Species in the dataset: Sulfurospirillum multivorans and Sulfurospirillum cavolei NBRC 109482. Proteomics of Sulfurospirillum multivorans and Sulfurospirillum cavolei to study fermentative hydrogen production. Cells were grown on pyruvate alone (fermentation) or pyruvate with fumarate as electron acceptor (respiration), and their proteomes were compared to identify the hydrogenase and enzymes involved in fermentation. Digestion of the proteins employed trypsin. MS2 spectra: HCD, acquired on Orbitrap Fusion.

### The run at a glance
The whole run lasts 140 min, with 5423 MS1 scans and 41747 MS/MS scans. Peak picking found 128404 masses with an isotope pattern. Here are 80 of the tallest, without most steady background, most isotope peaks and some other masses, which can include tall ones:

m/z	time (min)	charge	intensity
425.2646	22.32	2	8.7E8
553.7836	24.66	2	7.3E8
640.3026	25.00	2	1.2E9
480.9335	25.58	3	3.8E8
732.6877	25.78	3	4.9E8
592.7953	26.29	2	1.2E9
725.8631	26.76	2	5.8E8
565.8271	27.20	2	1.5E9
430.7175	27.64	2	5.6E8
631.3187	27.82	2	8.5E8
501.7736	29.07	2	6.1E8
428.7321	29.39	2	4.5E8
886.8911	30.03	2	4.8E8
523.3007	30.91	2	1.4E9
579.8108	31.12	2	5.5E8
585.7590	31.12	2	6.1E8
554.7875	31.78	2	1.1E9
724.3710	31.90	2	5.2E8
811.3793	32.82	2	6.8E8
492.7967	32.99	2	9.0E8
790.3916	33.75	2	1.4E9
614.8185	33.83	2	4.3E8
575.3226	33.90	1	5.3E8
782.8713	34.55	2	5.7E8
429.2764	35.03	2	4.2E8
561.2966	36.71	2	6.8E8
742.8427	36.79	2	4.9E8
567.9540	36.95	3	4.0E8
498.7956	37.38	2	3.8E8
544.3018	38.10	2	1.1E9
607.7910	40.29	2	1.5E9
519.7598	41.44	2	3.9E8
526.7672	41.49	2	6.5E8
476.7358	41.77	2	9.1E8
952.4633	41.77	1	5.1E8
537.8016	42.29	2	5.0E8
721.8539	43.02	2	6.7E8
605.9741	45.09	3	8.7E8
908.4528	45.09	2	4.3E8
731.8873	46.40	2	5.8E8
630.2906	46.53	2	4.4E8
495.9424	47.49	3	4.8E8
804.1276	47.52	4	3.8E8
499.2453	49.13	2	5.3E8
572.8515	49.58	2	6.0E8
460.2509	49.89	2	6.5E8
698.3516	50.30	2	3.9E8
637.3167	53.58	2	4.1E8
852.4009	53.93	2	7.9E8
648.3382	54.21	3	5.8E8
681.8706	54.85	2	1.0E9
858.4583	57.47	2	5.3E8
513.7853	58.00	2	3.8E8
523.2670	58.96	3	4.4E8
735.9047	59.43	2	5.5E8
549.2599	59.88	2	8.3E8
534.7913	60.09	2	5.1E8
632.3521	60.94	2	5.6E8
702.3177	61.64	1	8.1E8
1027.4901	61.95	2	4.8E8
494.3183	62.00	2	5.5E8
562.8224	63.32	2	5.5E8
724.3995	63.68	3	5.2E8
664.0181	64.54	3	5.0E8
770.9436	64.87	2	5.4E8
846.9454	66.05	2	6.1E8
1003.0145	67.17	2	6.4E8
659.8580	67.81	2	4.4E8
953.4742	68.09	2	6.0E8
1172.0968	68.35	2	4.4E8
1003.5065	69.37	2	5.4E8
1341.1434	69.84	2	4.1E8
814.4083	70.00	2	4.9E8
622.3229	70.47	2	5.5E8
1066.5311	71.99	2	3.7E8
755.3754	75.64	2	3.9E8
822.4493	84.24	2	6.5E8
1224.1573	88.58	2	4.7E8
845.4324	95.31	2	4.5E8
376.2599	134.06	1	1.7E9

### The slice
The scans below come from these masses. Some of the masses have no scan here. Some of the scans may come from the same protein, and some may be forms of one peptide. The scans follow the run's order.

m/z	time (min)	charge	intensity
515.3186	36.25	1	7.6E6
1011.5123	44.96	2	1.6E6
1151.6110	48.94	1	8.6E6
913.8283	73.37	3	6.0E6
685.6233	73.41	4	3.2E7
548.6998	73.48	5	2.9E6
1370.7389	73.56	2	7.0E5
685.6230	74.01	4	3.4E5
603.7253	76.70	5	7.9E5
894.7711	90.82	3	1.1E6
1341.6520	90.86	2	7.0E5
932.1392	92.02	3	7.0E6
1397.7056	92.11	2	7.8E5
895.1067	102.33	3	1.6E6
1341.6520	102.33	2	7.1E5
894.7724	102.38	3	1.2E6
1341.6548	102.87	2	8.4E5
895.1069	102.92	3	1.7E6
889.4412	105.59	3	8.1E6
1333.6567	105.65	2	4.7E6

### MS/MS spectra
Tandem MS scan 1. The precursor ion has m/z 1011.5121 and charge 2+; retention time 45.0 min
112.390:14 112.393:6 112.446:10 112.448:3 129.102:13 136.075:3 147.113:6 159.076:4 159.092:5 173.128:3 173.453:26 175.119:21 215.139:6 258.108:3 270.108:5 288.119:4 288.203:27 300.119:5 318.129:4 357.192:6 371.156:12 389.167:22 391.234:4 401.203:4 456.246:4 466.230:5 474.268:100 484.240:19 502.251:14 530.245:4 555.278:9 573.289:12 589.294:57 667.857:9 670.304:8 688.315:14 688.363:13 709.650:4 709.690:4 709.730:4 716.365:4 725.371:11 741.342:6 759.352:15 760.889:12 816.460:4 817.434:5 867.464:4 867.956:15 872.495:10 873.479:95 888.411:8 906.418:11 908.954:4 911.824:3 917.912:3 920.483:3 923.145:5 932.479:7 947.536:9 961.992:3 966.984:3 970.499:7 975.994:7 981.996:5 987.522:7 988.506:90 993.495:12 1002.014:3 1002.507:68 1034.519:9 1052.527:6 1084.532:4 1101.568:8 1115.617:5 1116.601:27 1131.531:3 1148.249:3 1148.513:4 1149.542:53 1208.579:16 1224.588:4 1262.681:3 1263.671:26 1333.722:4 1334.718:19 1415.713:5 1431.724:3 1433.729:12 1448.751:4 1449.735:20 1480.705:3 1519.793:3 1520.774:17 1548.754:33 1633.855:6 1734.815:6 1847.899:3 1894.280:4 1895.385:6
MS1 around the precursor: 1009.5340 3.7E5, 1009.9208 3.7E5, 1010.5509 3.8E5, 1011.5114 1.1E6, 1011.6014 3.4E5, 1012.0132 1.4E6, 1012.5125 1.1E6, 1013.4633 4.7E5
Candidates: unassigned

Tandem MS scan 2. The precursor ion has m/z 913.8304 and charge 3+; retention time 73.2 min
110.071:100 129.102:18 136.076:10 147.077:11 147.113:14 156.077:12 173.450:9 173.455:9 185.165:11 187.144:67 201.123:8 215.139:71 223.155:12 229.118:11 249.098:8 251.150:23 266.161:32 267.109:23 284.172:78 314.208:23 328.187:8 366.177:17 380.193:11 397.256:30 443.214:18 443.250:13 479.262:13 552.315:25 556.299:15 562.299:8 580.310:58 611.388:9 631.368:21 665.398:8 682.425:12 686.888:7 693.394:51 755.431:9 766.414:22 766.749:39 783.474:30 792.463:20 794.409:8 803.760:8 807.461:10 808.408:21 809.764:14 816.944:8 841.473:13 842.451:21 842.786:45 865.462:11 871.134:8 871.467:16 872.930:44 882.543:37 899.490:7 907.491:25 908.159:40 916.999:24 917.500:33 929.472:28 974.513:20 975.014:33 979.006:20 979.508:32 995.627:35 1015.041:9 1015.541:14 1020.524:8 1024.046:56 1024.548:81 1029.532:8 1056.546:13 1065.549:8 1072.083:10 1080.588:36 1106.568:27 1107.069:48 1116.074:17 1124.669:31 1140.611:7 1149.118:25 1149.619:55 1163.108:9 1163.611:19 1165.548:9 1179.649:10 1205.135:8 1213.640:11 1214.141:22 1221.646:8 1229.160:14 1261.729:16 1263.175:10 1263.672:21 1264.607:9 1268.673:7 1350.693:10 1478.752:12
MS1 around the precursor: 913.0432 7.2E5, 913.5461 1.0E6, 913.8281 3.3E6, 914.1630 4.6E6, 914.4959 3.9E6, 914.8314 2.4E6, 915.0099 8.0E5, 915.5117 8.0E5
Candidates:
  TIVEHIVDSLNEQHEIVTATILHK 99%
From: Xanthine dehydrogenase accessory protein (SMUL_2094, A0AA86AMZ2)
What each peak is:
* 110.07 = imm H
* 1024.55 = y18 2+ iso1
* 284.17 = y2
* 215.14 = b2
* 187.14 = a2
* 580.31 = b5
* 1024.05 = y18 2+
* 1149.62 = y20 2+ iso1
* 693.39 = b6
* 1107.07 = b20-NH3 2+
* 842.79 = y22 3+ iso1
* 872.93 = b15 2+
* 908.16 = prec-NH3 3+
* 882.54 = y8
* 1080.59 = y19 2+
* 995.63 = y9
* 975.01 = y17 2+ iso1
* 917.50 = y16 2+ iso1
* 266.16 = y2-H2O
* 979.51 = b17 2+ iso1
* 1124.67 = y10
* 397.26 = y3
* 783.47 = y7
* 929.47 = b16 2+
* 1106.57 = b20-H2O 2+
* 1149.12 = y20 2+
* 552.32 = a5
* 907.49 = b8
* 917.00 = y16 2+
* 314.21 = b3
* 251.15 = int. HI
* 267.11 = int. EH
* 1214.14 = y21 2+ iso1
* 631.37 = y11 2+
* 842.45 = y22 3+
* 808.41 = b14 2+
* 1263.67 = y22 2+ iso1
* 792.46 = b7
* 974.51 = y17 2+
* 979.01 = b17 2+
* 1163.61 = b21-NH3 2+
* 129.10 = y1-H2O
* 366.18 = int. VEH
* 1261.73 = y11
* 1015.54 = y18-NH3 2+
* 147.11 = y1
* 443.25 = b4
* 479.26 = int. IVEH
* 223.16 = int. HI-CO
* 1478.75 = b13
* 682.43 = y6
* 229.12 = int. VE
* 380.19 = int. EHI
* 1213.64 = y21 2+
* 1263.18 = y22 2+
* 1072.08 = y19-NH3 2+
* 1350.69 = b12
* 1163.11 = b21-H2O 2+
* 611.39 = y5
* 1015.04 = y18-H2O 2+
* 1029.53 = b18 2+
* 665.40 = y6-NH3
* 328.19 = int. IVD
* 562.30 = b5-H2O
* 816.94 = y14 2+
* 1020.52 = b18-H2O 2+
* 249.10 = int. EH-H2O
* 1205.14 = y21-NH3 2+
* 201.12 = int. SL
* 1221.65 = b11
* 1140.61 = y20-NH3 2+
* 686.89 = y12-NH3 2+

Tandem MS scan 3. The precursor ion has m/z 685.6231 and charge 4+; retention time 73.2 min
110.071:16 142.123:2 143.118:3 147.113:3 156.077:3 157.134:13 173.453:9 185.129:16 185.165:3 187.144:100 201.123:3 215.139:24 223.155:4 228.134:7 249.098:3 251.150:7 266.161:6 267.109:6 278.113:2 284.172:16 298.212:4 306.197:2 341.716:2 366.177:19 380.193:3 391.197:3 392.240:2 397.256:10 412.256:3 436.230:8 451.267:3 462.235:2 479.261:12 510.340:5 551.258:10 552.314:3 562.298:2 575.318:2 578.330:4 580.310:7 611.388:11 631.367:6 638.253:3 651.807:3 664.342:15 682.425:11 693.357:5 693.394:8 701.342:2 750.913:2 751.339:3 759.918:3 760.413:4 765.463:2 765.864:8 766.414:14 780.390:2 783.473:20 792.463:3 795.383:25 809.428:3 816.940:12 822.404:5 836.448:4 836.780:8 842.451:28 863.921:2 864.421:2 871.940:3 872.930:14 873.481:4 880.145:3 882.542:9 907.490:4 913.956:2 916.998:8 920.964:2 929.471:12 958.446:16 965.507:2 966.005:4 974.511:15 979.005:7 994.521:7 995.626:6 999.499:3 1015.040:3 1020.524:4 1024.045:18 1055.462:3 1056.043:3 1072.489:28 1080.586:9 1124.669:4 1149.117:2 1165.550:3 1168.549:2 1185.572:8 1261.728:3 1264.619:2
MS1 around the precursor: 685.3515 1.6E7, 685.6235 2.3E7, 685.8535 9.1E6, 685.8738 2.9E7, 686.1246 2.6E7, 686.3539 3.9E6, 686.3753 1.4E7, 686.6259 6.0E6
Same neutral mass as scan 2, at another charge and at about the same time. Recurring here: that scan's y11 2+, y14 2+, y16 2+, y17 2+, y18 2+, y19 2+, y20 2+ and y22 3+.
Candidates:
  TIVEHIVDSLNEQHEIVTATILHK 99%
From: Xanthine dehydrogenase accessory protein (SMUL_2094, A0AA86AMZ2)
What each peak is:
* 187.14 = a2
* 842.45 = y22 3+
* 215.14 = b2
* 783.47 = y7
* 366.18 = int. VEH
* 1024.05 = y18 2+
* 110.07 = imm H
* 284.17 = y2
* 974.51 = y17 2+
* 766.41 = y20 3+
* 872.93 = b15 2+
* 479.26 = int. IVEH
* 929.47 = b16 2+
* 816.94 = y14 2+
* 682.43 = y6
* 611.39 = y5
* 397.26 = y3
* 882.54 = y8
* 1080.59 = y19 2+
* 693.39 = b6
* 917.00 = y16 2+
* 580.31 = b5
* 979.01 = b17 2+
* 228.13 = int. LN
* 251.15 = int. HI
* 994.52 = b9
* 995.63 = y9
* 267.11 = int. EH
* 266.16 = y2-H2O
* 631.37 = y11 2+
* 510.34 = y4
* 1124.67 = y10
* 873.48 = y15 2+
* 966.01 = y17-NH3 2+
* 1020.52 = b18-H2O 2+
* 223.16 = int. HI-CO
* 907.49 = b8
* 380.19 = int. EHI
* 880.15 = y23 3+
* 1015.04 = y18-H2O 2+
* 809.43 = y21 3+
* 1261.73 = y11
* 1056.04 = b19-H2O 2+
* 792.46 = b7
* 552.31 = a5
* 201.12 = int. SL
* 759.92 = y13 2+
* 249.10 = int. EH-H2O
* 147.11 = y1
* 392.24 = y7 2+
* 965.51 = y17-H2O 2+
* 864.42 = b15-NH3 2+
* 562.30 = b5-H2O
* 306.20 = y5 2+
* 750.91 = y13-H2O 2+
* 920.96 = b16-NH3 2+
* 1149.12 = y20 2+
* 341.72 = y6 2+
* 765.46 = y7-H2O
* 863.92 = b15-H2O 2+

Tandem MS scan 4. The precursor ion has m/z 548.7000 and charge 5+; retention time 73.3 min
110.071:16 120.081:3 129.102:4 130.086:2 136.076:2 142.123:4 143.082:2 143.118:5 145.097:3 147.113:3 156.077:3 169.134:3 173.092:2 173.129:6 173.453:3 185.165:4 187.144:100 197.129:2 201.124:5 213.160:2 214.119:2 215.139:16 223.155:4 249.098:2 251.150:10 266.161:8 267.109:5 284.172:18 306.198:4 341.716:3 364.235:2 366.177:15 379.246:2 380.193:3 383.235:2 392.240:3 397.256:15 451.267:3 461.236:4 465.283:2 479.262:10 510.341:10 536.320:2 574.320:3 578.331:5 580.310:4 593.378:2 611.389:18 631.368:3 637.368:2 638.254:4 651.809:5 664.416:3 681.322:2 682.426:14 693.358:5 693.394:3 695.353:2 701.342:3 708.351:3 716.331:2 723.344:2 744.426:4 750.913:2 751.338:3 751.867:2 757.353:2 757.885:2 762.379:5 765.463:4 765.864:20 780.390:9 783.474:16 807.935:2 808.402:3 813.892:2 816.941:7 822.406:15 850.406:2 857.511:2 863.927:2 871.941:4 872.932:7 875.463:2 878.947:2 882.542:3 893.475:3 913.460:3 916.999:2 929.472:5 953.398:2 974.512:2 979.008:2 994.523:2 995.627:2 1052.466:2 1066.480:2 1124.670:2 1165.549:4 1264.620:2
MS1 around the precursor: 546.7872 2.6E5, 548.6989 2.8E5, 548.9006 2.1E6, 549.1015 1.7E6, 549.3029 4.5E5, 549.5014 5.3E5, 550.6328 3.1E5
The same neutral mass as scan 3, at another charge and at about the same time. Shared peaks include scan 3's y7 2+, y8, y9, y10, y11 2+, y14 2+, y16 2+ and y17 2+.
Candidates:
  TIVEHIVDSLNEQHEIVTATILHK 99%
From: Xanthine dehydrogenase accessory protein (SMUL_2094, A0AA86AMZ2)
What each peak is:
* 187.14 = a2
* 284.17 = y2
* 611.39 = y5
* 215.14 = b2
* 783.47 = y7
* 110.07 = imm H
* 397.26 = y3
* 366.18 = int. VEH
* 682.43 = y6
* 479.26 = int. IVEH
* 251.15 = int. HI
* 510.34 = y4
* 266.16 = y2-H2O
* 816.94 = y14 2+
* 872.93 = b15 2+
* 173.13 = int. SL-CO
* 201.12 = int. SL
* 267.11 = int. EH
* 929.47 = b16 2+
* 306.20 = y5 2+
* 129.10 = y1-H2O
* 580.31 = b5
* 765.46 = y7-H2O
* 223.16 = int. HI-CO
* 185.17 = int. IV-CO
* 882.54 = y8
* 145.10 = int. TA-CO
* 808.40 = b14 2+
* 147.11 = y1
* 631.37 = y11 2+
* 380.19 = int. EHI
* 664.42 = y6-H2O
* 341.72 = y6 2+
* 392.24 = y7 2+
* 693.39 = b6
* 173.09 = int. TA
* 995.63 = y9
* 974.51 = y17 2+
* 249.10 = int. EH-H2O
* 807.94 = y14-H2O 2+
* 364.24 = int. ILH
* 1124.67 = y10
* 465.28 = int. TILH
* 750.91 = y13-H2O 2+
* 130.09 = y1-NH3
* 863.93 = b15-H2O 2+
* 197.13 = b2-H2O
* 383.24 = y7-H2O 2+
* 379.25 = y3-H2O
* 994.52 = b9
* 917.00 = y16 2+
* 593.38 = y5-H2O
* 979.01 = b17 2+
* 213.16 = int. IV

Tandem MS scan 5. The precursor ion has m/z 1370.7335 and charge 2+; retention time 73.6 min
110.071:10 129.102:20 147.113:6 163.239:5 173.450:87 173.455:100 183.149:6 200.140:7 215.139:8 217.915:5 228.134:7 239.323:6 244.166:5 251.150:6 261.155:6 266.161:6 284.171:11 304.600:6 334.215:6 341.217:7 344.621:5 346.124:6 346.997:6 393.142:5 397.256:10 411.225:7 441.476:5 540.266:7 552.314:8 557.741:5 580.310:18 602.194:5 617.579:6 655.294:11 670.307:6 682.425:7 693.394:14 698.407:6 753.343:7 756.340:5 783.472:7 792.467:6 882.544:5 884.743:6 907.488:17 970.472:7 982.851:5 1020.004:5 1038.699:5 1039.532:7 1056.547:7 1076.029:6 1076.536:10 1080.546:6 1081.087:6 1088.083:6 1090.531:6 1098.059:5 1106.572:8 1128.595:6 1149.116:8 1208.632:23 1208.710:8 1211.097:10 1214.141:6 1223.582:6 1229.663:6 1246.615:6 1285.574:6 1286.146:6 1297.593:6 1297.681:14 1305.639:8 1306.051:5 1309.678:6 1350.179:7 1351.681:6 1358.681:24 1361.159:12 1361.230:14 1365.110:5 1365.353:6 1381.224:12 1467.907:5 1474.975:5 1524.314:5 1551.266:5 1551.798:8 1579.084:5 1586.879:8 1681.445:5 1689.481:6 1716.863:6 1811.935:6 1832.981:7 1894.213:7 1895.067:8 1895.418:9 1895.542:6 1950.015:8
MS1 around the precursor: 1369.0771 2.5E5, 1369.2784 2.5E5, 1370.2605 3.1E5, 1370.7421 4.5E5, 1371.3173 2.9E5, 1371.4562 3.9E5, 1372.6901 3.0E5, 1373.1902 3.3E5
Relative to scan 2, the neutral mass is about 0.98 Da heavier. Recurring here: that scan's b7, b8, y1, y2, y3, y6, y7 and y8. Shifted by that mass, divided by the ion's charge: that scan's b12 to 1351.68, y19 2+ to 1081.09, y21 2+ to 1214.14.
Candidates:
  TIVEHIVDSLN(deam)EQHEIVTATILHK 75%
  TIVEHIVDSLNEQ(deam)HEIVTATILHK 5%
  TIVEHIVDSLNEQHEIVTATILHK isolated at M+1 5%
  none of these 15%
From: Xanthine dehydrogenase accessory protein (SMUL_2094, A0AA86AMZ2)
What each peak is (first sequence):
* 129.10 = y1-H2O
* 580.31 = b5
* 907.49 = b8
* 1297.68 = b23 2+
* 693.39 = b6
* 284.17 = y2
* 397.26 = y3
* 110.07 = imm H
* 552.31 = a5
* 215.14 = b2
* 783.47 = y7
* 682.43 = y6
* 1056.55 = b19-H2O 2+
* 147.11 = y1
* 1081.09 = y19 2+
* 1351.68 = b12
* 1214.14 = y21 2+
* 792.47 = b7
* 266.16 = y2-H2O
* 882.54 = y8

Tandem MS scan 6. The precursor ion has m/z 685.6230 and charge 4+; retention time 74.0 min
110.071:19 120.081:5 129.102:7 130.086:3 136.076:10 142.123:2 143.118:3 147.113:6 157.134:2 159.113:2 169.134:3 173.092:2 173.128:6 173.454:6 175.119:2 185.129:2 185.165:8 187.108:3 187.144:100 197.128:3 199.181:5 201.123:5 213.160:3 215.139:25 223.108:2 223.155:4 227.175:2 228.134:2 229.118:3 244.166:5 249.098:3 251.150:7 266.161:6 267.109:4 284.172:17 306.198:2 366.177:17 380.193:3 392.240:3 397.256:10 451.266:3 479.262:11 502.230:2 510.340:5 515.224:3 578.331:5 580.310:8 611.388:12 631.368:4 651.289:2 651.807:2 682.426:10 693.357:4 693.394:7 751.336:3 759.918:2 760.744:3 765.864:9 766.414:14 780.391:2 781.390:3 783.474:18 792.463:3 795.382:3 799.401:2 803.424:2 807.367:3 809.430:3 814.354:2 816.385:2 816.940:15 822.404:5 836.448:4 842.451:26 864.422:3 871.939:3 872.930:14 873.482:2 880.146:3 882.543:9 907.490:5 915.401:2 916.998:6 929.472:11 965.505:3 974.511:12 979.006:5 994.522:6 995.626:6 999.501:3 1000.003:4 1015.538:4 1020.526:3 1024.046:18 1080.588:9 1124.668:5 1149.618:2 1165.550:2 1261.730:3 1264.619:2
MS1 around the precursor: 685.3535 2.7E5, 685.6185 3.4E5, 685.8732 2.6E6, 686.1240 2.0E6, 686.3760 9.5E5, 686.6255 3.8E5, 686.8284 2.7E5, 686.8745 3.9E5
The same precursor as scan 3. Recurring here: that scan's y16 2+, y17 2+, y18 2+, y19 2+, y20 3+, y21 3+, y22 3+ and y23 3+.
Candidates:
  TIVEHIVDSLNEQHEIVTATILHK 99%
From: Xanthine dehydrogenase accessory protein (SMUL_2094, A0AA86AMZ2)
What each peak is:
* 187.14 = a2
* 842.45 = y22 3+
* 215.14 = b2
* 110.07 = imm H
* 783.47 = y7
* 1024.05 = y18 2+
* 366.18 = int. VEH
* 284.17 = y2
* 816.94 = y14 2+
* 766.41 = y20 3+
* 872.93 = b15 2+
* 611.39 = y5
* 974.51 = y17 2+
* 929.47 = b16 2+
* 479.26 = int. IVEH
* 397.26 = y3
* 682.43 = y6
* 882.54 = y8
* 1080.59 = y19 2+
* 185.17 = int. IV-CO
* 580.31 = b5
* 251.15 = int. HI
* 693.39 = b6
* 129.10 = y1-H2O
* 173.13 = int. SL-CO
* 917.00 = y16 2+
* 266.16 = y2-H2O
* 995.63 = y9
* 147.11 = y1
* 994.52 = b9
* 201.12 = int. SL
* 979.01 = b17 2+
* 199.18 = int. IL-CO
* 1124.67 = y10
* 907.49 = b8
* 510.34 = y4
* 267.11 = int. EH
* 631.37 = y11 2+
* 1015.54 = y18-NH3 2+
* 223.16 = int. HI-CO
* 392.24 = y7 2+
* 1020.53 = b18-H2O 2+
* 380.19 = int. EHI
* 792.46 = b7
* 880.15 = y23 3+
* 1261.73 = y11
* 809.43 = y21 3+
* 213.16 = int. IV
* 864.42 = b15-NH3 2+
* 229.12 = int. VE
* 197.13 = b2-H2O
* 249.10 = int. EH-H2O
* 965.51 = y17-H2O 2+
* 130.09 = y1-NH3
* 306.20 = y5 2+
* 873.48 = y15 2+
* 227.18 = int. IL
* 799.40 = b14-H2O 2+
* 173.09 = int. TA
* 759.92 = y13 2+
* 228.13 = int. LN

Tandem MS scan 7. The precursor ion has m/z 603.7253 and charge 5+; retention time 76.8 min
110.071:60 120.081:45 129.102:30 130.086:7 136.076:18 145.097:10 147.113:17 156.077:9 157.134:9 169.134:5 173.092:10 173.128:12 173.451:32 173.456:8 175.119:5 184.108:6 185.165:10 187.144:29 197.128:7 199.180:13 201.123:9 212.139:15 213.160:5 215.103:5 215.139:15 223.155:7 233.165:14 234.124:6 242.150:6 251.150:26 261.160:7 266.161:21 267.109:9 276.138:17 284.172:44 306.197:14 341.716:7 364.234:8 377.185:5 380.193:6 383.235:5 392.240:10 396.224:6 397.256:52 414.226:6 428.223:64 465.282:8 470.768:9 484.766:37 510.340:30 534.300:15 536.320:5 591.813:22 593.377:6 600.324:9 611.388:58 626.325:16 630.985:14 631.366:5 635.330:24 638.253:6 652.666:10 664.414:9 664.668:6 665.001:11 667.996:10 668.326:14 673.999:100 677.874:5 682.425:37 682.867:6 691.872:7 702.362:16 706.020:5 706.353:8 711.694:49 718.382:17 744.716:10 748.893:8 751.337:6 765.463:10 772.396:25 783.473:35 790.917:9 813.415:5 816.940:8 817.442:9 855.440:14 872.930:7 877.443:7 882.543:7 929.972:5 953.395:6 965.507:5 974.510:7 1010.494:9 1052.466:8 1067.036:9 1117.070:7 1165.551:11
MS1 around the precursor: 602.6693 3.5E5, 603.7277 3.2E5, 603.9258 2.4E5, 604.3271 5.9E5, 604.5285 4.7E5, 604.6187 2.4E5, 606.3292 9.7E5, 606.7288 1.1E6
Relative to scan 2, the neutral mass is about 275.12 Da heavier. The peaks in common include scan 2's y3, y5, y6, y7, y8, y11 2+, y14 2+ and y17 2+. Moved by the same mass, divided by the ion's charge: scan 2's b4 to 718.38 (b6 here), b5 to 855.44 (b7 here), b15 2+ to 1010.49 (b17 2+ here), b16 2+ to 1067.04 (b18 2+ here).
Candidates:
  M(ox)KTIVEHIVDSLNEQHEIVTATILHK 99%
From: Xanthine dehydrogenase accessory protein (SMUL_2094, A0AA86AMZ2)
What each peak is:
* 674.00 = b17 3+
* 428.22 = b7 2+
* 110.07 = imm H
* 611.39 = y5
* 397.26 = y3
* 711.69 = b18 3+
* 284.17 = y2
* 484.77 = b8 2+
* 682.43 = y6
* 783.47 = y7
* 510.34 = y4
* 129.10 = y1-H2O
* 187.14 = int. TI-CO
* 251.15 = int. HI
* 635.33 = b11 2+
* 591.81 = b10 2+
* 266.16 = y2-H2O
* 276.14 = b2
* 718.38 = b6
* 147.11 = y1
* 626.33 = b11-H2O 2+
* 534.30 = b9 2+
* 212.14 = b2-CH4SO
* 215.14 = int. TI
* 306.20 = y5 2+
* 630.99 = b16 3+
* 855.44 = b7
* 173.13 = int. SL-CO
* 744.72 = b19 3+
* 185.17 = int. IV-CO
* 173.09 = int. TA
* 392.24 = y7 2+
* 145.10 = int. TA-CO
* 765.46 = y7-H2O
* 1067.04 = b18 2+
* 817.44 = y14 2+ iso1
* 267.11 = int. EH
* 600.32 = prec-NH3 5+
* 664.41 = y6-H2O
* 1010.49 = b17 2+
* 201.12 = int. SL
* 364.23 = int. ILH
* 816.94 = y14 2+
* 748.89 = b13 2+
* 465.28 = int. TILH
* 130.09 = y1-NH3
* 341.72 = y6 2+
* 197.13 = int. TI-H2O
* 877.44 = b15 2+
* 223.16 = int. HI-CO
* 691.87 = b12 2+
* 882.54 = y8
* 974.51 = y17 2+
* 682.87 = b12-H2O 2+
* 593.38 = y5-H2O
* 380.19 = int. EHI
* 813.42 = b14 2+
* 631.37 = y11 2+
* 383.24 = y7-H2O 2+
* 215.10 = int. VD
* 965.51 = y17-H2O 2+
* 377.19 = b3
* 213.16 = int. IV

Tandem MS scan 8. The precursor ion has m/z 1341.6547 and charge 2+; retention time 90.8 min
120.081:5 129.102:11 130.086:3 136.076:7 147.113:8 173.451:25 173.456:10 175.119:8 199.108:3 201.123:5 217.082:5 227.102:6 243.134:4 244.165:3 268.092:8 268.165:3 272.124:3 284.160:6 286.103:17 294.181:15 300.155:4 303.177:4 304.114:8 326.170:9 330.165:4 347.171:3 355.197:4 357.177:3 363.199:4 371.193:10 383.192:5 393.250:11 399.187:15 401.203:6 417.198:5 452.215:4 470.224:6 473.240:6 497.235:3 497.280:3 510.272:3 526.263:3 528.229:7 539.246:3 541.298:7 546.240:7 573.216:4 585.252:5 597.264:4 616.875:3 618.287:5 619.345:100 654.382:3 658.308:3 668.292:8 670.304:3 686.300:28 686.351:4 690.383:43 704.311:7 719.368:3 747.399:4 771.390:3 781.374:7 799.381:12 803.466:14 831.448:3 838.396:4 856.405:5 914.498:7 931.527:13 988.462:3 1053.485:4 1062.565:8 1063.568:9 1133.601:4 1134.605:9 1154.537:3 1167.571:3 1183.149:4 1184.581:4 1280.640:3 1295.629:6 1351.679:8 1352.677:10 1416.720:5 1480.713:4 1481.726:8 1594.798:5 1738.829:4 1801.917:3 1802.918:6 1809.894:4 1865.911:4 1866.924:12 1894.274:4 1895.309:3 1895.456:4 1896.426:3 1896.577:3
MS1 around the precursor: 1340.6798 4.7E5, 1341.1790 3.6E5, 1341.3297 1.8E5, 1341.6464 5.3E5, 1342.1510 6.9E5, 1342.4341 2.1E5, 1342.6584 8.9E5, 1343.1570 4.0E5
Candidates:
  DTSIEGTIGGGTLEAM(ox)AMQLAPEVFK 99%
From: Xanthine dehydrogenase accessory protein (SMUL_2094, A0AA86AMZ2)
What each peak is:
* 619.35 = y5
* 690.38 = y6
* 686.30 = b7-H2O
* 286.10 = b3-H2O
* 399.19 = b4-H2O
* 294.18 = y2
* 803.47 = y7
* 931.53 = y8
* 799.38 = b8-H2O
* 129.10 = y1-H2O
* 393.25 = y3
* 1352.68 = y12 iso1
* 1063.57 = y9 iso1
* 326.17 = int. PEV
* 1062.57 = y9
* 304.11 = b3
* 147.11 = y1
* 1351.68 = y12
* 1481.73 = y13 iso1
* 914.50 = y8-NH3
* 528.23 = b5-H2O
* 704.31 = b7
* 546.24 = b5
* 473.24 = int. PEVF
* 1802.92 = y18-CH4SO iso1
* 401.20 = int. IEGT
* 227.10 = int. PE
* 217.08 = b2
* 585.25 = b6-H2O
* 417.20 = b4
* 120.08 = imm F
* 1416.72 = y13-CH4SO
* 856.41 = b9-H2O
* 201.12 = int. SI
* 1865.91 = y18
* 1480.71 = y13
* 330.17 = int. SIE
* 1133.60 = y10
* 1184.58 = b13-H2O
* 300.16 = int. IEG
* 243.13 = int. IE
* 1280.64 = y11
* 1801.92 = y18-CH4SO
* 988.46 = b11
* 130.09 = y1-NH3
* 199.11 = int. PE-CO

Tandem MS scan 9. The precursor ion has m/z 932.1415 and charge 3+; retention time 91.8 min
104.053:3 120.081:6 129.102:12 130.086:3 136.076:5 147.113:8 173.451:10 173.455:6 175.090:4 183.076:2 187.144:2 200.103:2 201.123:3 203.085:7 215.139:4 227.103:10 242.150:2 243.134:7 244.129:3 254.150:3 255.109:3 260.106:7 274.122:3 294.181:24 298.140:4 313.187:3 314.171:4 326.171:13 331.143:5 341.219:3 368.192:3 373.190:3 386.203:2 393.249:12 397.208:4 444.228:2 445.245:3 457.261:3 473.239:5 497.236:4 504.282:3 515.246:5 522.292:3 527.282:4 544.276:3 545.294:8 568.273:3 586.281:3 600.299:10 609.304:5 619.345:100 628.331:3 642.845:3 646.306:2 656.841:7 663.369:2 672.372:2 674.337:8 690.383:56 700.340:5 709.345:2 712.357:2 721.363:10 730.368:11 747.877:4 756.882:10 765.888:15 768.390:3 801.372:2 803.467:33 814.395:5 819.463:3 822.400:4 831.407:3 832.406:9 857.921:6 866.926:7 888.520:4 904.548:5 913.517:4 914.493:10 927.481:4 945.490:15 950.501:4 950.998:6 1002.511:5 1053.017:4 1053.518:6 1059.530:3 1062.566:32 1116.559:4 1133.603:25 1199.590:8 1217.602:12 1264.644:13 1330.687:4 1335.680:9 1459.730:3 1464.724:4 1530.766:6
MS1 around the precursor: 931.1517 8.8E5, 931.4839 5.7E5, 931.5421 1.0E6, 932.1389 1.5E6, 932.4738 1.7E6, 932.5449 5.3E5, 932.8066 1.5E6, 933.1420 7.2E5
Compared with scan 8, this peptide measures about 112.11 Da heavier. Recurring here: that scan's y1, y2, y3, y5, y6, y7, y9 and y10.
Candidates:
  KDTSIEGTIGGGTLEAMAMQLAPEVFK 99%
From: Xanthine dehydrogenase accessory protein (SMUL_2094, A0AA86AMZ2)
What each peak is:
* 619.35 = y5
* 690.38 = y6
* 803.47 = y7
* 1062.57 = y9
* 1133.60 = y10
* 294.18 = y2
* 765.89 = b16 2+
* 945.49 = b9
* 326.17 = int. PEV
* 1264.64 = y11
* 1217.60 = b13
* 393.25 = y3
* 129.10 = y1-H2O
* 730.37 = b15 2+
* 914.49 = y8-NH3
* 227.10 = b2-NH3
* 756.88 = b16-H2O 2+
* 721.36 = b15-H2O 2+
* 600.30 = b13-H2O 2+
* 1335.68 = y12
* 832.41 = b8
* 147.11 = y1
* 674.34 = b6
* 545.29 = b5
* 1199.59 = b13-H2O
* 656.84 = b14-H2O 2+
* 203.09 = int. AM
* 260.11 = int. MQ
* 243.13 = int. IE
* 866.93 = b18 2+
* 857.92 = b18-H2O 2+
* 120.08 = imm F
* 1053.52 = b21 2+ iso1
* 1530.77 = b16
* 814.40 = b8-H2O
* 331.14 = int. AMQ
* 473.24 = int. PEVF
* 609.30 = b13 2+
* 1002.51 = b10
* 314.17 = int. LEA
* 822.40 = b17-H2O 2+
* 397.21 = int. APEV
* 927.48 = b9-H2O
* 1116.56 = b12
* 1464.72 = y13
* 1053.02 = b21 2+
* 215.14 = int. TI
* 298.14 = int. APE
* 1330.69 = b14
* 913.52 = y8-H2O
* 175.09 = int. AM-CO
* 527.28 = b5-H2O
* 831.41 = b17 2+
* 522.29 = y4
* 1459.73 = b15
* 457.26 = y8-H2O 2+
* 130.09 = y1-NH3
* 104.05 = imm M
* 274.12 = int. AMA
* 373.19 = int. MQL
* 244.13 = b2
* 504.28 = y4-H2O
* 313.19 = int. QLA
* 1059.53 = b11
* 201.12 = int. SI
* 444.23 = int. AMQL
* 187.14 = int. TI-CO
* 242.15 = int. QL
* 672.37 = y6-H2O

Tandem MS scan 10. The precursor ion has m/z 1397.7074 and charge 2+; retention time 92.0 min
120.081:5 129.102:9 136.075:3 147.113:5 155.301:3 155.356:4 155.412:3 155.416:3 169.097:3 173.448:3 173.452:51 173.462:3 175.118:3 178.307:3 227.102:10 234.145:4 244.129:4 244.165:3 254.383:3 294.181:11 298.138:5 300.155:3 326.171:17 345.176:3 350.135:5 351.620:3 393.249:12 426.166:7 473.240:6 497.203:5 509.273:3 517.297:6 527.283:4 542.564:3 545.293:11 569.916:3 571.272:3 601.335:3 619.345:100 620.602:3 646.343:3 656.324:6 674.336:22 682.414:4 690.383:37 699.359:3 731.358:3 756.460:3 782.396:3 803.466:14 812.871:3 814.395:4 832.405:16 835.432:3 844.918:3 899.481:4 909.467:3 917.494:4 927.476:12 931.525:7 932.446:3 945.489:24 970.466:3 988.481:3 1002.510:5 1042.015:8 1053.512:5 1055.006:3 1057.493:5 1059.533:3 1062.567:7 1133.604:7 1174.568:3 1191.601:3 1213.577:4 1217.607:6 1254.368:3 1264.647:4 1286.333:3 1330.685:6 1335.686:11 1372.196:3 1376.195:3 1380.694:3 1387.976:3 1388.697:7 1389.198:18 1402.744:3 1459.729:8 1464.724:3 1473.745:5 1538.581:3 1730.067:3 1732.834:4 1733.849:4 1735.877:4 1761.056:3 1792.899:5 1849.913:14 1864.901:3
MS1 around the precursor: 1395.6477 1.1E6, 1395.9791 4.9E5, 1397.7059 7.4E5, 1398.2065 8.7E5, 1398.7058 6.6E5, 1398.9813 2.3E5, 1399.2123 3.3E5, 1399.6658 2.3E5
The same neutral mass as scan 9, in a different charge state and at about the same time. Shared peaks include scan 9's y5, y6, y7, y9, y10, y11, y12 and y13.
Candidates:
  KDTSIEGTIGGGTLEAMAMQLAPEVFK 98%
From: Xanthine dehydrogenase accessory protein (SMUL_2094, A0AA86AMZ2)
What each peak is:
* 619.35 = y5
* 690.38 = y6
* 945.49 = b9
* 674.34 = b6
* 1389.20 = prec-NH3 2+
* 326.17 = int. PEV
* 832.41 = b8
* 803.47 = y7
* 1849.91 = y18
* 393.25 = y3
* 927.48 = b9-H2O
* 545.29 = b5
* 294.18 = y2
* 1335.69 = y12
* 227.10 = b2-NH3
* 129.10 = y1-H2O
* 1459.73 = b15
* 1388.70 = prec-H2O 2+
* 931.53 = y8
* 1062.57 = y9
* 1133.60 = y10
* 656.32 = b6-H2O
* 517.30 = a5
* 1217.61 = b13
* 473.24 = int. PEVF
* 1330.69 = b14
* 1792.90 = y17
* 120.08 = imm F
* 1002.51 = b10
* 298.14 = int. APE
* 147.11 = y1
* 1733.85 = b18 iso1
* 244.13 = b2
* 527.28 = b5-H2O
* 1264.65 = y11
* 814.40 = b8-H2O
* 917.49 = a9
* 1735.88 = y16
* 1732.83 = b18
* 731.36 = b7
* 1464.72 = y13
* 1059.53 = b11
* 169.10 = int. AP
* 601.34 = y5-H2O
* 345.18 = b3
* 932.45 = b19 2+
* 646.34 = a6
* 300.16 = int. IEG

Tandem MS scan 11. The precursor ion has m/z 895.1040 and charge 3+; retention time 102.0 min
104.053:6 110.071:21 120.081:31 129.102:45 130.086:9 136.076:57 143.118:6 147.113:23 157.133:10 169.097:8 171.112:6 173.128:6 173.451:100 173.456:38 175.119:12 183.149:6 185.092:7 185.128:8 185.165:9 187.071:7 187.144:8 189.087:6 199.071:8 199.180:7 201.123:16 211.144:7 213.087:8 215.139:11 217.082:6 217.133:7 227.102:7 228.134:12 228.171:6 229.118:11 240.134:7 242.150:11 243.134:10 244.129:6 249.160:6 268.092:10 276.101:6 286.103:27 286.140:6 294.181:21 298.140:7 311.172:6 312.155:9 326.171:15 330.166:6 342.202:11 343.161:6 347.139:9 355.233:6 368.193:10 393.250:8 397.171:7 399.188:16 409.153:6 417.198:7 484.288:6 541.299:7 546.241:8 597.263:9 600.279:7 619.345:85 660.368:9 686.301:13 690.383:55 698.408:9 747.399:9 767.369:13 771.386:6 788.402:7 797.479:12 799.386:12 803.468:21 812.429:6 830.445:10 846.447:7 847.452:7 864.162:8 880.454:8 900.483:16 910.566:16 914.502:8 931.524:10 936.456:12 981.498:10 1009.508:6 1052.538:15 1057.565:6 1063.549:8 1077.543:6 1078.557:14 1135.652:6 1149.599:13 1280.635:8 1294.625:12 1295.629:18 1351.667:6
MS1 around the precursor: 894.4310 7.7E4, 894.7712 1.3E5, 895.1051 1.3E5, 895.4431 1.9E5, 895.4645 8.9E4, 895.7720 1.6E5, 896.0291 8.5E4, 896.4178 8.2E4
Candidates:
  DTSIEGTIGGGTLEAMAM(ox)QLAPEVFK isolated at M+1 99%
From: Xanthine dehydrogenase accessory protein (SMUL_2094, A0AA86AMZ2)
What each peak is:
* 619.35 = y5
* 690.38 = y6
* 129.10 = y1-H2O
* 120.08 = imm F
* 286.10 = b3-H2O
* 147.11 = y1
* 294.18 = y2
* 803.47 = y7
* 399.19 = b4-H2O
* 326.17 = int. PEV
* 1078.56 = y9
* 1149.60 = y10
* 686.30 = b7-H2O
* 799.39 = b8-H2O
* 228.13 = int. IGG
* 931.52 = y8
* 130.09 = y1-NH3
* 347.14 = int. AM(ox)Q
* 312.16 = int. SIE-H2O
* 1280.64 = y11
* 914.50 = y8-NH3
* 546.24 = b5
* 393.25 = y3
* 199.07 = b2-H2O
* 417.20 = b4
* 298.14 = int. APE
* 788.40 = y14-H2O 2+
* 217.08 = b2
* 1351.67 = y12
* 330.17 = int. SIE
* 104.05 = imm M
* 189.09 = a2

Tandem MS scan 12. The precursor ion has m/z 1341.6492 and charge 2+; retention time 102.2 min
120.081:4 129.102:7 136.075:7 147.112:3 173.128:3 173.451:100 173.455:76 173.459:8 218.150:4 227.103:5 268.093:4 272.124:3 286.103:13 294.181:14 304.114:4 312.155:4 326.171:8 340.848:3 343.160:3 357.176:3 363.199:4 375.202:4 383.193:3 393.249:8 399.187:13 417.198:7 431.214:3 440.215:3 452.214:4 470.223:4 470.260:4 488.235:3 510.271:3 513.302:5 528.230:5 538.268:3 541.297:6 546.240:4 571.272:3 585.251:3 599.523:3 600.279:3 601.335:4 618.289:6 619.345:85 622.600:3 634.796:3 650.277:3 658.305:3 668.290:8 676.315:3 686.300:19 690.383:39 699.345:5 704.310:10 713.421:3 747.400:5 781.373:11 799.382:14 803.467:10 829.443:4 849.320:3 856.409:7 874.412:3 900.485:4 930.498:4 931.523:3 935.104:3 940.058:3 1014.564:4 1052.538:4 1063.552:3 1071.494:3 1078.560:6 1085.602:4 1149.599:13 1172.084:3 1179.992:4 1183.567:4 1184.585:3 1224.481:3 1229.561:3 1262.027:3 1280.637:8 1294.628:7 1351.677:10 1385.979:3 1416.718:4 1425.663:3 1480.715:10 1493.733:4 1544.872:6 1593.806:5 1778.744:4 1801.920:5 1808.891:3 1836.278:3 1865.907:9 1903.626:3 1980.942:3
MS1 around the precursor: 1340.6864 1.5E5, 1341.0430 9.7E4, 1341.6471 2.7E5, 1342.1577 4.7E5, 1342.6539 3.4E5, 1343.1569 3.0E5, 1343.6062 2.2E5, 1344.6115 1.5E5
The same precursor as scan 8, but 11 min later. A modification may sit on another residue here, which would move the fragments between the two sites. Recurring here: that scan's y5, y6, y7, y8, y11, y12, y13 and y18.
Candidates:
  DTSIEGTIGGGTLEAMAM(ox)QLAPEVFK 99%
From: Xanthine dehydrogenase accessory protein (SMUL_2094, A0AA86AMZ2)
What each peak is:
* 619.35 = y5
* 690.38 = y6
* 686.30 = b7-H2O
* 799.38 = b8-H2O
* 294.18 = y2
* 286.10 = b3-H2O
* 1149.60 = y10
* 399.19 = b4-H2O
* 704.31 = b7
* 1351.68 = y12
* 1480.72 = y13
* 803.47 = y7
* 1865.91 = y18
* 393.25 = y3
* 326.17 = int. PEV
* 1280.64 = y11
* 417.20 = b4
* 856.41 = b9-H2O
* 129.10 = y1-H2O
* 1078.56 = y9
* 227.10 = int. PE
* 1593.81 = y14
* 528.23 = b5-H2O
* 1801.92 = y18-CH4SO
* 546.24 = b5
* 304.11 = b3
* 120.08 = imm F
* 1085.60 = y10-CH4SO
* 601.34 = y5-H2O
* 1014.56 = y9-CH4SO
* 1416.72 = y13-CH4SO
* 585.25 = b6-H2O
* 1184.59 = b13-H2O
* 676.32 = a7
* 431.21 = int. TSIE
* 931.52 = y8
* 1808.89 = y17
* 874.41 = b9
* 1071.49 = b12-H2O
* 147.11 = y1

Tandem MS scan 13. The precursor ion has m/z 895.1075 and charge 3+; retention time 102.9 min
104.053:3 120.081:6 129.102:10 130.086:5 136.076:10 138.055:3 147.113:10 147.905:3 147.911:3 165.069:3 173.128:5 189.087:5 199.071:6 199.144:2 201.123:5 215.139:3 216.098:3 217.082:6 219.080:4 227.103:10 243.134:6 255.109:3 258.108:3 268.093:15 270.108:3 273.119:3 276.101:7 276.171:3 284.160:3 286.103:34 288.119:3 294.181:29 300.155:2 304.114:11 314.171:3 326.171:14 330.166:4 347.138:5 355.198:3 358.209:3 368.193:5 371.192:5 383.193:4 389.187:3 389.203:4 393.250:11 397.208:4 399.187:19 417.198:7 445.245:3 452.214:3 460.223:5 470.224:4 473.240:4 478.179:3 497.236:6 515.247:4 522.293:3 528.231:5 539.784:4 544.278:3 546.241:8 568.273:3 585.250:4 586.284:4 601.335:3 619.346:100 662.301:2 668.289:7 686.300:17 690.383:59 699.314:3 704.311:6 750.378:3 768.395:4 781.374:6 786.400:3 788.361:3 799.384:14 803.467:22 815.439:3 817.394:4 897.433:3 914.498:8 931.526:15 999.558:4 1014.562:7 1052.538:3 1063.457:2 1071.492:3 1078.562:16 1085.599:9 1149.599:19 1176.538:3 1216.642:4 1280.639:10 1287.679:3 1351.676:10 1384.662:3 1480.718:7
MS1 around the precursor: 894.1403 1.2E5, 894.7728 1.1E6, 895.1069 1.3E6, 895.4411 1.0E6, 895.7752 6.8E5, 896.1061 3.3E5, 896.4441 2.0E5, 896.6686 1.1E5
Candidates:
  DTSIEGTIGGGTLEAMAM(ox)QLAPEVFK isolated at M+1 99%
From: Xanthine dehydrogenase accessory protein (SMUL_2094, A0AA86AMZ2)
What each peak is:
* 619.35 = y5
* 690.38 = y6
* 286.10 = b3-H2O
* 294.18 = y2
* 803.47 = y7
* 399.19 = b4-H2O
* 1149.60 = y10
* 686.30 = b7-H2O
* 1078.56 = y9
* 931.53 = y8
* 799.38 = b8-H2O
* 326.17 = int. PEV
* 304.11 = b3
* 393.25 = y3
* 1280.64 = y11
* 147.11 = y1
* 227.10 = int. PE
* 1351.68 = y12
* 129.10 = y1-H2O
* 1085.60 = y10-CH4SO
* 546.24 = b5
* 914.50 = y8-NH3
* 1014.56 = y9-CH4SO
* 417.20 = b4
* 1480.72 = y13
* 276.10 = int. M(ox)Q
* 120.08 = imm F
* 217.08 = b2
* 243.13 = int. IE
* 704.31 = b7
* 199.07 = b2-H2O
* 347.14 = int. AM(ox)Q
* 130.09 = y1-NH3
* 201.12 = int. SI
* 528.23 = b5-H2O
* 189.09 = a2
* 460.22 = int. AM(ox)QL
* 173.13 = int. SI-CO
* 219.08 = int. AM(ox)
* 1216.64 = y11-CH4SO
* 330.17 = int. SIE
* 539.78 = y9 2+
* 817.39 = b8
* 389.20 = a4
* 585.25 = b6-H2O
* 473.24 = int. PEVF
* 397.21 = int. APEV
* 522.29 = y4
* 1287.68 = y12-CH4SO
* 389.19 = int. M(ox)QL
* 104.05 = imm M
* 270.11 = int. EGT-H2O
* 215.14 = int. TI
* 1384.66 = b15-H2O
* 601.34 = y5-H2O
* 1071.49 = b12-H2O
* 216.10 = int. GGT
* 288.12 = int. EGT
* 276.17 = y2-H2O
* 478.18 = int. MAM(ox)Q
* 314.17 = int. LEA
* 273.12 = int. GGGT
* 300.16 = int. IEG

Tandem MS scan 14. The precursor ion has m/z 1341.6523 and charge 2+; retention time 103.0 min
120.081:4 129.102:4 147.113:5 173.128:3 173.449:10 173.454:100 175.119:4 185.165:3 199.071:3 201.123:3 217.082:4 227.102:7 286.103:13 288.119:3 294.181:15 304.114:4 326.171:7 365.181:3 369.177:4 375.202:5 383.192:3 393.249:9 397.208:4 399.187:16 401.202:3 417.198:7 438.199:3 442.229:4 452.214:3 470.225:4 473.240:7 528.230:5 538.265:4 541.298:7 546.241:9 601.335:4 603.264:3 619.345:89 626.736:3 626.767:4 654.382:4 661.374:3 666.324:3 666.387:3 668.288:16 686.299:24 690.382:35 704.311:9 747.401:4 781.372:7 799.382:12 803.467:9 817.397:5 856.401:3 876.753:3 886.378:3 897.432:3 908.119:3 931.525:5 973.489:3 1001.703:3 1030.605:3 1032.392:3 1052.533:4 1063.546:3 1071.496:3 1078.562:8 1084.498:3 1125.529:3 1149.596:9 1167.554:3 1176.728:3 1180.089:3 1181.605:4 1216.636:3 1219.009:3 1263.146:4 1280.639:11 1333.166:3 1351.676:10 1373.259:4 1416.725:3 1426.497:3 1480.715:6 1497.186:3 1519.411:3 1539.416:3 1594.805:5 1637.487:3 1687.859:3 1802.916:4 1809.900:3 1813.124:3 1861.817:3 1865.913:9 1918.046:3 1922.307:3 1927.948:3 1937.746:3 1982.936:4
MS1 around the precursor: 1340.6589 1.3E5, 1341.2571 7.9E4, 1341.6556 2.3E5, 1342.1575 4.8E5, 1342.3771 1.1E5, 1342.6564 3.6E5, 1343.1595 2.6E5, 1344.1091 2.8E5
The same precursor as scan 8, but 12 min later. A modification may sit on another residue here, which would move the fragments between the two sites. Recurring here: that scan's y5, y6, y7, y8, y11, y12, y13 and y18.
Candidates:
  DTSIEGTIGGGTLEAMAM(ox)QLAPEVFK 99%
From: Xanthine dehydrogenase accessory protein (SMUL_2094, A0AA86AMZ2)
What each peak is:
* 619.35 = y5
* 690.38 = y6
* 686.30 = b7-H2O
* 399.19 = b4-H2O
* 294.18 = y2
* 286.10 = b3-H2O
* 799.38 = b8-H2O
* 1280.64 = y11
* 1351.68 = y12
* 1149.60 = y10
* 393.25 = y3
* 803.47 = y7
* 546.24 = b5
* 704.31 = b7
* 1865.91 = y18
* 1078.56 = y9
* 417.20 = b4
* 326.17 = int. PEV
* 227.10 = int. PE
* 473.24 = int. PEVF
* 1480.72 = y13
* 817.40 = b8
* 528.23 = b5-H2O
* 931.53 = y8
* 147.11 = y1
* 304.11 = b3
* 120.08 = imm F
* 129.10 = y1-H2O
* 601.34 = y5-H2O
* 397.21 = int. APEV
* 217.08 = b2
* 288.12 = int. EGT
* 401.20 = int. IEGT
* 1216.64 = y11-CH4SO
* 856.40 = b9-H2O
* 201.12 = int. SI
* 603.26 = b6
* 199.07 = b2-H2O
* 1416.73 = y13-CH4SO
* 1071.50 = b12-H2O
* 173.13 = int. SI-CO
* 1861.82 = b19-H2O

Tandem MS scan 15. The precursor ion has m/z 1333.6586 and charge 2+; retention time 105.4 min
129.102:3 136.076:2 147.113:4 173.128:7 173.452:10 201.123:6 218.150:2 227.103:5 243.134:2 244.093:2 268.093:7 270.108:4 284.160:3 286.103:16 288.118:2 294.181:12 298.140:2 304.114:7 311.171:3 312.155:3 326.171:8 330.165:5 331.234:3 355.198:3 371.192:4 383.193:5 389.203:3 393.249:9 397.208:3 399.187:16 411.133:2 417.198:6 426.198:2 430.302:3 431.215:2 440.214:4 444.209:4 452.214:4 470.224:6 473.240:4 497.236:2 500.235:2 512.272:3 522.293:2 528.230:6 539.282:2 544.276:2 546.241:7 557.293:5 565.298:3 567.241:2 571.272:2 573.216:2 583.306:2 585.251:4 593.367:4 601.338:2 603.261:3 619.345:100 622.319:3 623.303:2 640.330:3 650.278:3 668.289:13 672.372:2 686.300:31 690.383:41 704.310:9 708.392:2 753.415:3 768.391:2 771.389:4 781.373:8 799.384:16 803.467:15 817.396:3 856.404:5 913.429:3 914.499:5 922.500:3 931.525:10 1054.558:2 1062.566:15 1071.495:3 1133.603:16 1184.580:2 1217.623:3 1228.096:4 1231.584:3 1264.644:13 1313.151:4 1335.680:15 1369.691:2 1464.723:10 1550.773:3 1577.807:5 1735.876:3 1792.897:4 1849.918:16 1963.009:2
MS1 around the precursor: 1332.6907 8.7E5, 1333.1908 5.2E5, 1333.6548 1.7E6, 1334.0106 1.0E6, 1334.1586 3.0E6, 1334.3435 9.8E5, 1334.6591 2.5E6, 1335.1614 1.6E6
Compared with scan 12, the neutral mass is about 15.98 Da lighter. Recurring here: scan 12's b7, y1, y2, y3, y5, y6, y7 and y8. Shifted by that mass: that scan's y9 to 1062.57, y10 to 1133.60, y11 to 1264.64, y12 to 1335.68, y13 to 1464.72.
Candidates:
  DTSIEGTIGGGTLEAMAMQLAPEVFK 99%
From: Xanthine dehydrogenase accessory protein (SMUL_2094, A0AA86AMZ2)
What each peak is:
* 619.35 = y5
* 690.38 = y6
* 686.30 = b7-H2O
* 286.10 = b3-H2O
* 1849.92 = y18
* 1133.60 = y10
* 399.19 = b4-H2O
* 799.38 = b8-H2O
* 803.47 = y7
* 1062.57 = y9
* 1335.68 = y12
* 1264.64 = y11
* 294.18 = y2
* 931.53 = y8
* 1464.72 = y13
* 704.31 = b7
* 393.25 = y3
* 326.17 = int. PEV
* 546.24 = b5
* 304.11 = b3
* 417.20 = b4
* 528.23 = b5-H2O
* 914.50 = y8-NH3
* 227.10 = int. PE
* 856.40 = b9-H2O
* 1577.81 = y14
* 473.24 = int. PEVF
* 147.11 = y1
* 270.11 = int. EGT-H2O
* 1792.90 = y17
* 585.25 = b6-H2O
* 817.40 = b8
* 1071.50 = b12-H2O
* 129.10 = y1-H2O
* 603.26 = b6
* 913.43 = b10-H2O
* 397.21 = int. APEV
* 389.20 = a4
* 1735.88 = y16
* 1963.01 = y19
* 243.13 = int. IE
* 288.12 = int. EGT
* 601.34 = y5-H2O
* 1184.58 = b13-H2O
* 431.22 = int. TSIE
* 522.29 = y4
* 298.14 = int. APE
* 672.37 = y6-H2O
Apparently also in the isolation window: SIENLTLQAQYLGINGYTSGSDKDVLYFQADYVLAK, charge 3, m/z 1333.34; its peaks: b2 201.12, y2 218.15, b3 330.17, y3 331.23, y4 430.30, b4 444.21, b5 557.29, y5 593.37, y6 708.39, y9 1054.56, y10 1217.62

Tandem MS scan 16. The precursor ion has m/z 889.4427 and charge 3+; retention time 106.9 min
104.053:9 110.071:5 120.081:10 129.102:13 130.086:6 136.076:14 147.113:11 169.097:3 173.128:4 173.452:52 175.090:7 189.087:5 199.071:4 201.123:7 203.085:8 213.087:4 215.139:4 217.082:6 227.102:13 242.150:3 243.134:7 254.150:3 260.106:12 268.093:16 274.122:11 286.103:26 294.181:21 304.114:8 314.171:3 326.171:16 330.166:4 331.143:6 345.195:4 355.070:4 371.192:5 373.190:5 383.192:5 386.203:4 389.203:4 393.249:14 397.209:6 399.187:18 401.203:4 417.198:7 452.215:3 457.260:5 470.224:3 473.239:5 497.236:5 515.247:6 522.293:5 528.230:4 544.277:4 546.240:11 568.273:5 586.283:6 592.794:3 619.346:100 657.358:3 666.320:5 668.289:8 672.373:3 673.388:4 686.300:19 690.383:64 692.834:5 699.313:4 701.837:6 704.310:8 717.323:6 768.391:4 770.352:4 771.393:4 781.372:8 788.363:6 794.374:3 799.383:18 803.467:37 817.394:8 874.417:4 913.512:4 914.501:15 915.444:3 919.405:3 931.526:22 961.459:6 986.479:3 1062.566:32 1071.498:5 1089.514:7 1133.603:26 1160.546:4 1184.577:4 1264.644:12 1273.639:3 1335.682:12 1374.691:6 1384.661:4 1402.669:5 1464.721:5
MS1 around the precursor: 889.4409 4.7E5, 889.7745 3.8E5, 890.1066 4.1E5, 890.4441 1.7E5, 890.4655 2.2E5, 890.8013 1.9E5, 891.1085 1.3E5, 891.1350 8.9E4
The same neutral mass as scan 15, in a different charge state. Recurring here: that scan's y6, y7, y8, y9, y10, y11, y12 and y13.
Candidates:
  DTSIEGTIGGGTLEAMAMQLAPEVFK 99%
From: Xanthine dehydrogenase accessory protein (SMUL_2094, A0AA86AMZ2)
What each peak is:
* 619.35 = y5
* 690.38 = y6
* 803.47 = y7
* 1062.57 = y9
* 286.10 = b3-H2O
* 1133.60 = y10
* 931.53 = y8
* 294.18 = y2
* 686.30 = b7-H2O
* 399.19 = b4-H2O
* 799.38 = b8-H2O
* 326.17 = int. PEV
* 914.50 = y8-NH3
* 393.25 = y3
* 227.10 = int. PE
* 129.10 = y1-H2O
* 1335.68 = y12
* 1264.64 = y11
* 260.11 = int. MQ
* 546.24 = b5
* 274.12 = int. AMA
* 147.11 = y1
* 120.08 = imm F
* 104.05 = imm M
* 203.09 = int. AM
* 817.39 = b8
* 704.31 = b7
* 304.11 = b3
* 201.12 = int. SI
* 1089.51 = b12
* 417.20 = b4
* 175.09 = int. AM-CO
* 243.13 = int. IE
* 331.14 = int. AMQ
* 217.08 = b2
* 397.21 = int. APEV
* 130.09 = y1-NH3
* 373.19 = int. MQL
* 457.26 = y8-H2O 2+
* 1071.50 = b12-H2O
* 189.09 = a2
* 522.29 = y4
* 1402.67 = b15
* 473.24 = int. PEVF
* 1464.72 = y13
* 173.13 = int. SI-CO
* 874.42 = b9
* 330.17 = int. SIE
* 215.14 = int. TI
* 1384.66 = b15-H2O
* 1184.58 = b13-H2O
* 389.20 = a4
* 528.23 = b5-H2O
* 199.07 = b2-H2O
* 913.51 = y8-H2O
* 401.20 = int. IEGT
* 242.15 = int. QL
* 672.37 = y6-H2O
* 314.17 = int. LEA
* 169.10 = int. AP

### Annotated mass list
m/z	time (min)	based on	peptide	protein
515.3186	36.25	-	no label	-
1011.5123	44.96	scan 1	no label	-
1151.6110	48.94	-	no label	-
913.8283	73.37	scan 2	TIVEHIVDSLNEQHEIVTATILHK	Xanthine dehydrogenase accessory protein (A0AA86AMZ2)
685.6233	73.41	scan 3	TIVEHIVDSLNEQHEIVTATILHK	Xanthine dehydrogenase accessory protein (A0AA86AMZ2)
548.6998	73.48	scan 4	TIVEHIVDSLNEQHEIVTATILHK	Xanthine dehydrogenase accessory protein (A0AA86AMZ2)
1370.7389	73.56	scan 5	TIVEHIVDSLN(deam)EQHEIVTATILHK (modification uncertain)	Xanthine dehydrogenase accessory protein (A0AA86AMZ2)
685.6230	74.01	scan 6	TIVEHIVDSLNEQHEIVTATILHK	Xanthine dehydrogenase accessory protein (A0AA86AMZ2)
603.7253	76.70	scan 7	M(ox)KTIVEHIVDSLNEQHEIVTATILHK	Xanthine dehydrogenase accessory protein (A0AA86AMZ2)
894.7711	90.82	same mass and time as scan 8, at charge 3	DTSIEGTIGGGTLEAM(ox)AMQLAPEVFK	Xanthine dehydrogenase accessory protein (A0AA86AMZ2)
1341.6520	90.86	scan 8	DTSIEGTIGGGTLEAM(ox)AMQLAPEVFK	Xanthine dehydrogenase accessory protein (A0AA86AMZ2)
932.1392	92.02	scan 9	KDTSIEGTIGGGTLEAMAMQLAPEVFK	Xanthine dehydrogenase accessory protein (A0AA86AMZ2)
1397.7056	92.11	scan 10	KDTSIEGTIGGGTLEAMAMQLAPEVFK	Xanthine dehydrogenase accessory protein (A0AA86AMZ2)
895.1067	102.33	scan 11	DTSIEGTIGGGTLEAMAM(ox)QLAPEVFK isolated at M+1	Xanthine dehydrogenase accessory protein (A0AA86AMZ2)
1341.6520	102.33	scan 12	DTSIEGTIGGGTLEAMAM(ox)QLAPEVFK	Xanthine dehydrogenase accessory protein (A0AA86AMZ2)
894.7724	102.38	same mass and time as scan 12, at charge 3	DTSIEGTIGGGTLEAMAM(ox)QLAPEVFK	Xanthine dehydrogenase accessory protein (A0AA86AMZ2)
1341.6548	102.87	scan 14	DTSIEGTIGGGTLEAMAM(ox)QLAPEVFK	Xanthine dehydrogenase accessory protein (A0AA86AMZ2)
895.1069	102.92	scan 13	DTSIEGTIGGGTLEAMAM(ox)QLAPEVFK isolated at M+1	Xanthine dehydrogenase accessory protein (A0AA86AMZ2)
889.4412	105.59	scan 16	DTSIEGTIGGGTLEAMAMQLAPEVFK	Xanthine dehydrogenase accessory protein (A0AA86AMZ2)
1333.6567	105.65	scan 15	DTSIEGTIGGGTLEAMAMQLAPEVFK	Xanthine dehydrogenase accessory protein (A0AA86AMZ2)

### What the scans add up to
- Scans 2, 3, 4, 5, 6, 7, 8, 9, 10, 11, 12, 13, 14, 15 and 16: 4 peptides of Xanthine dehydrogenase accessory protein (SMUL_2094, A0AA86AMZ2). These scans cover residues 1-26 and 42-68 of its 344 residues.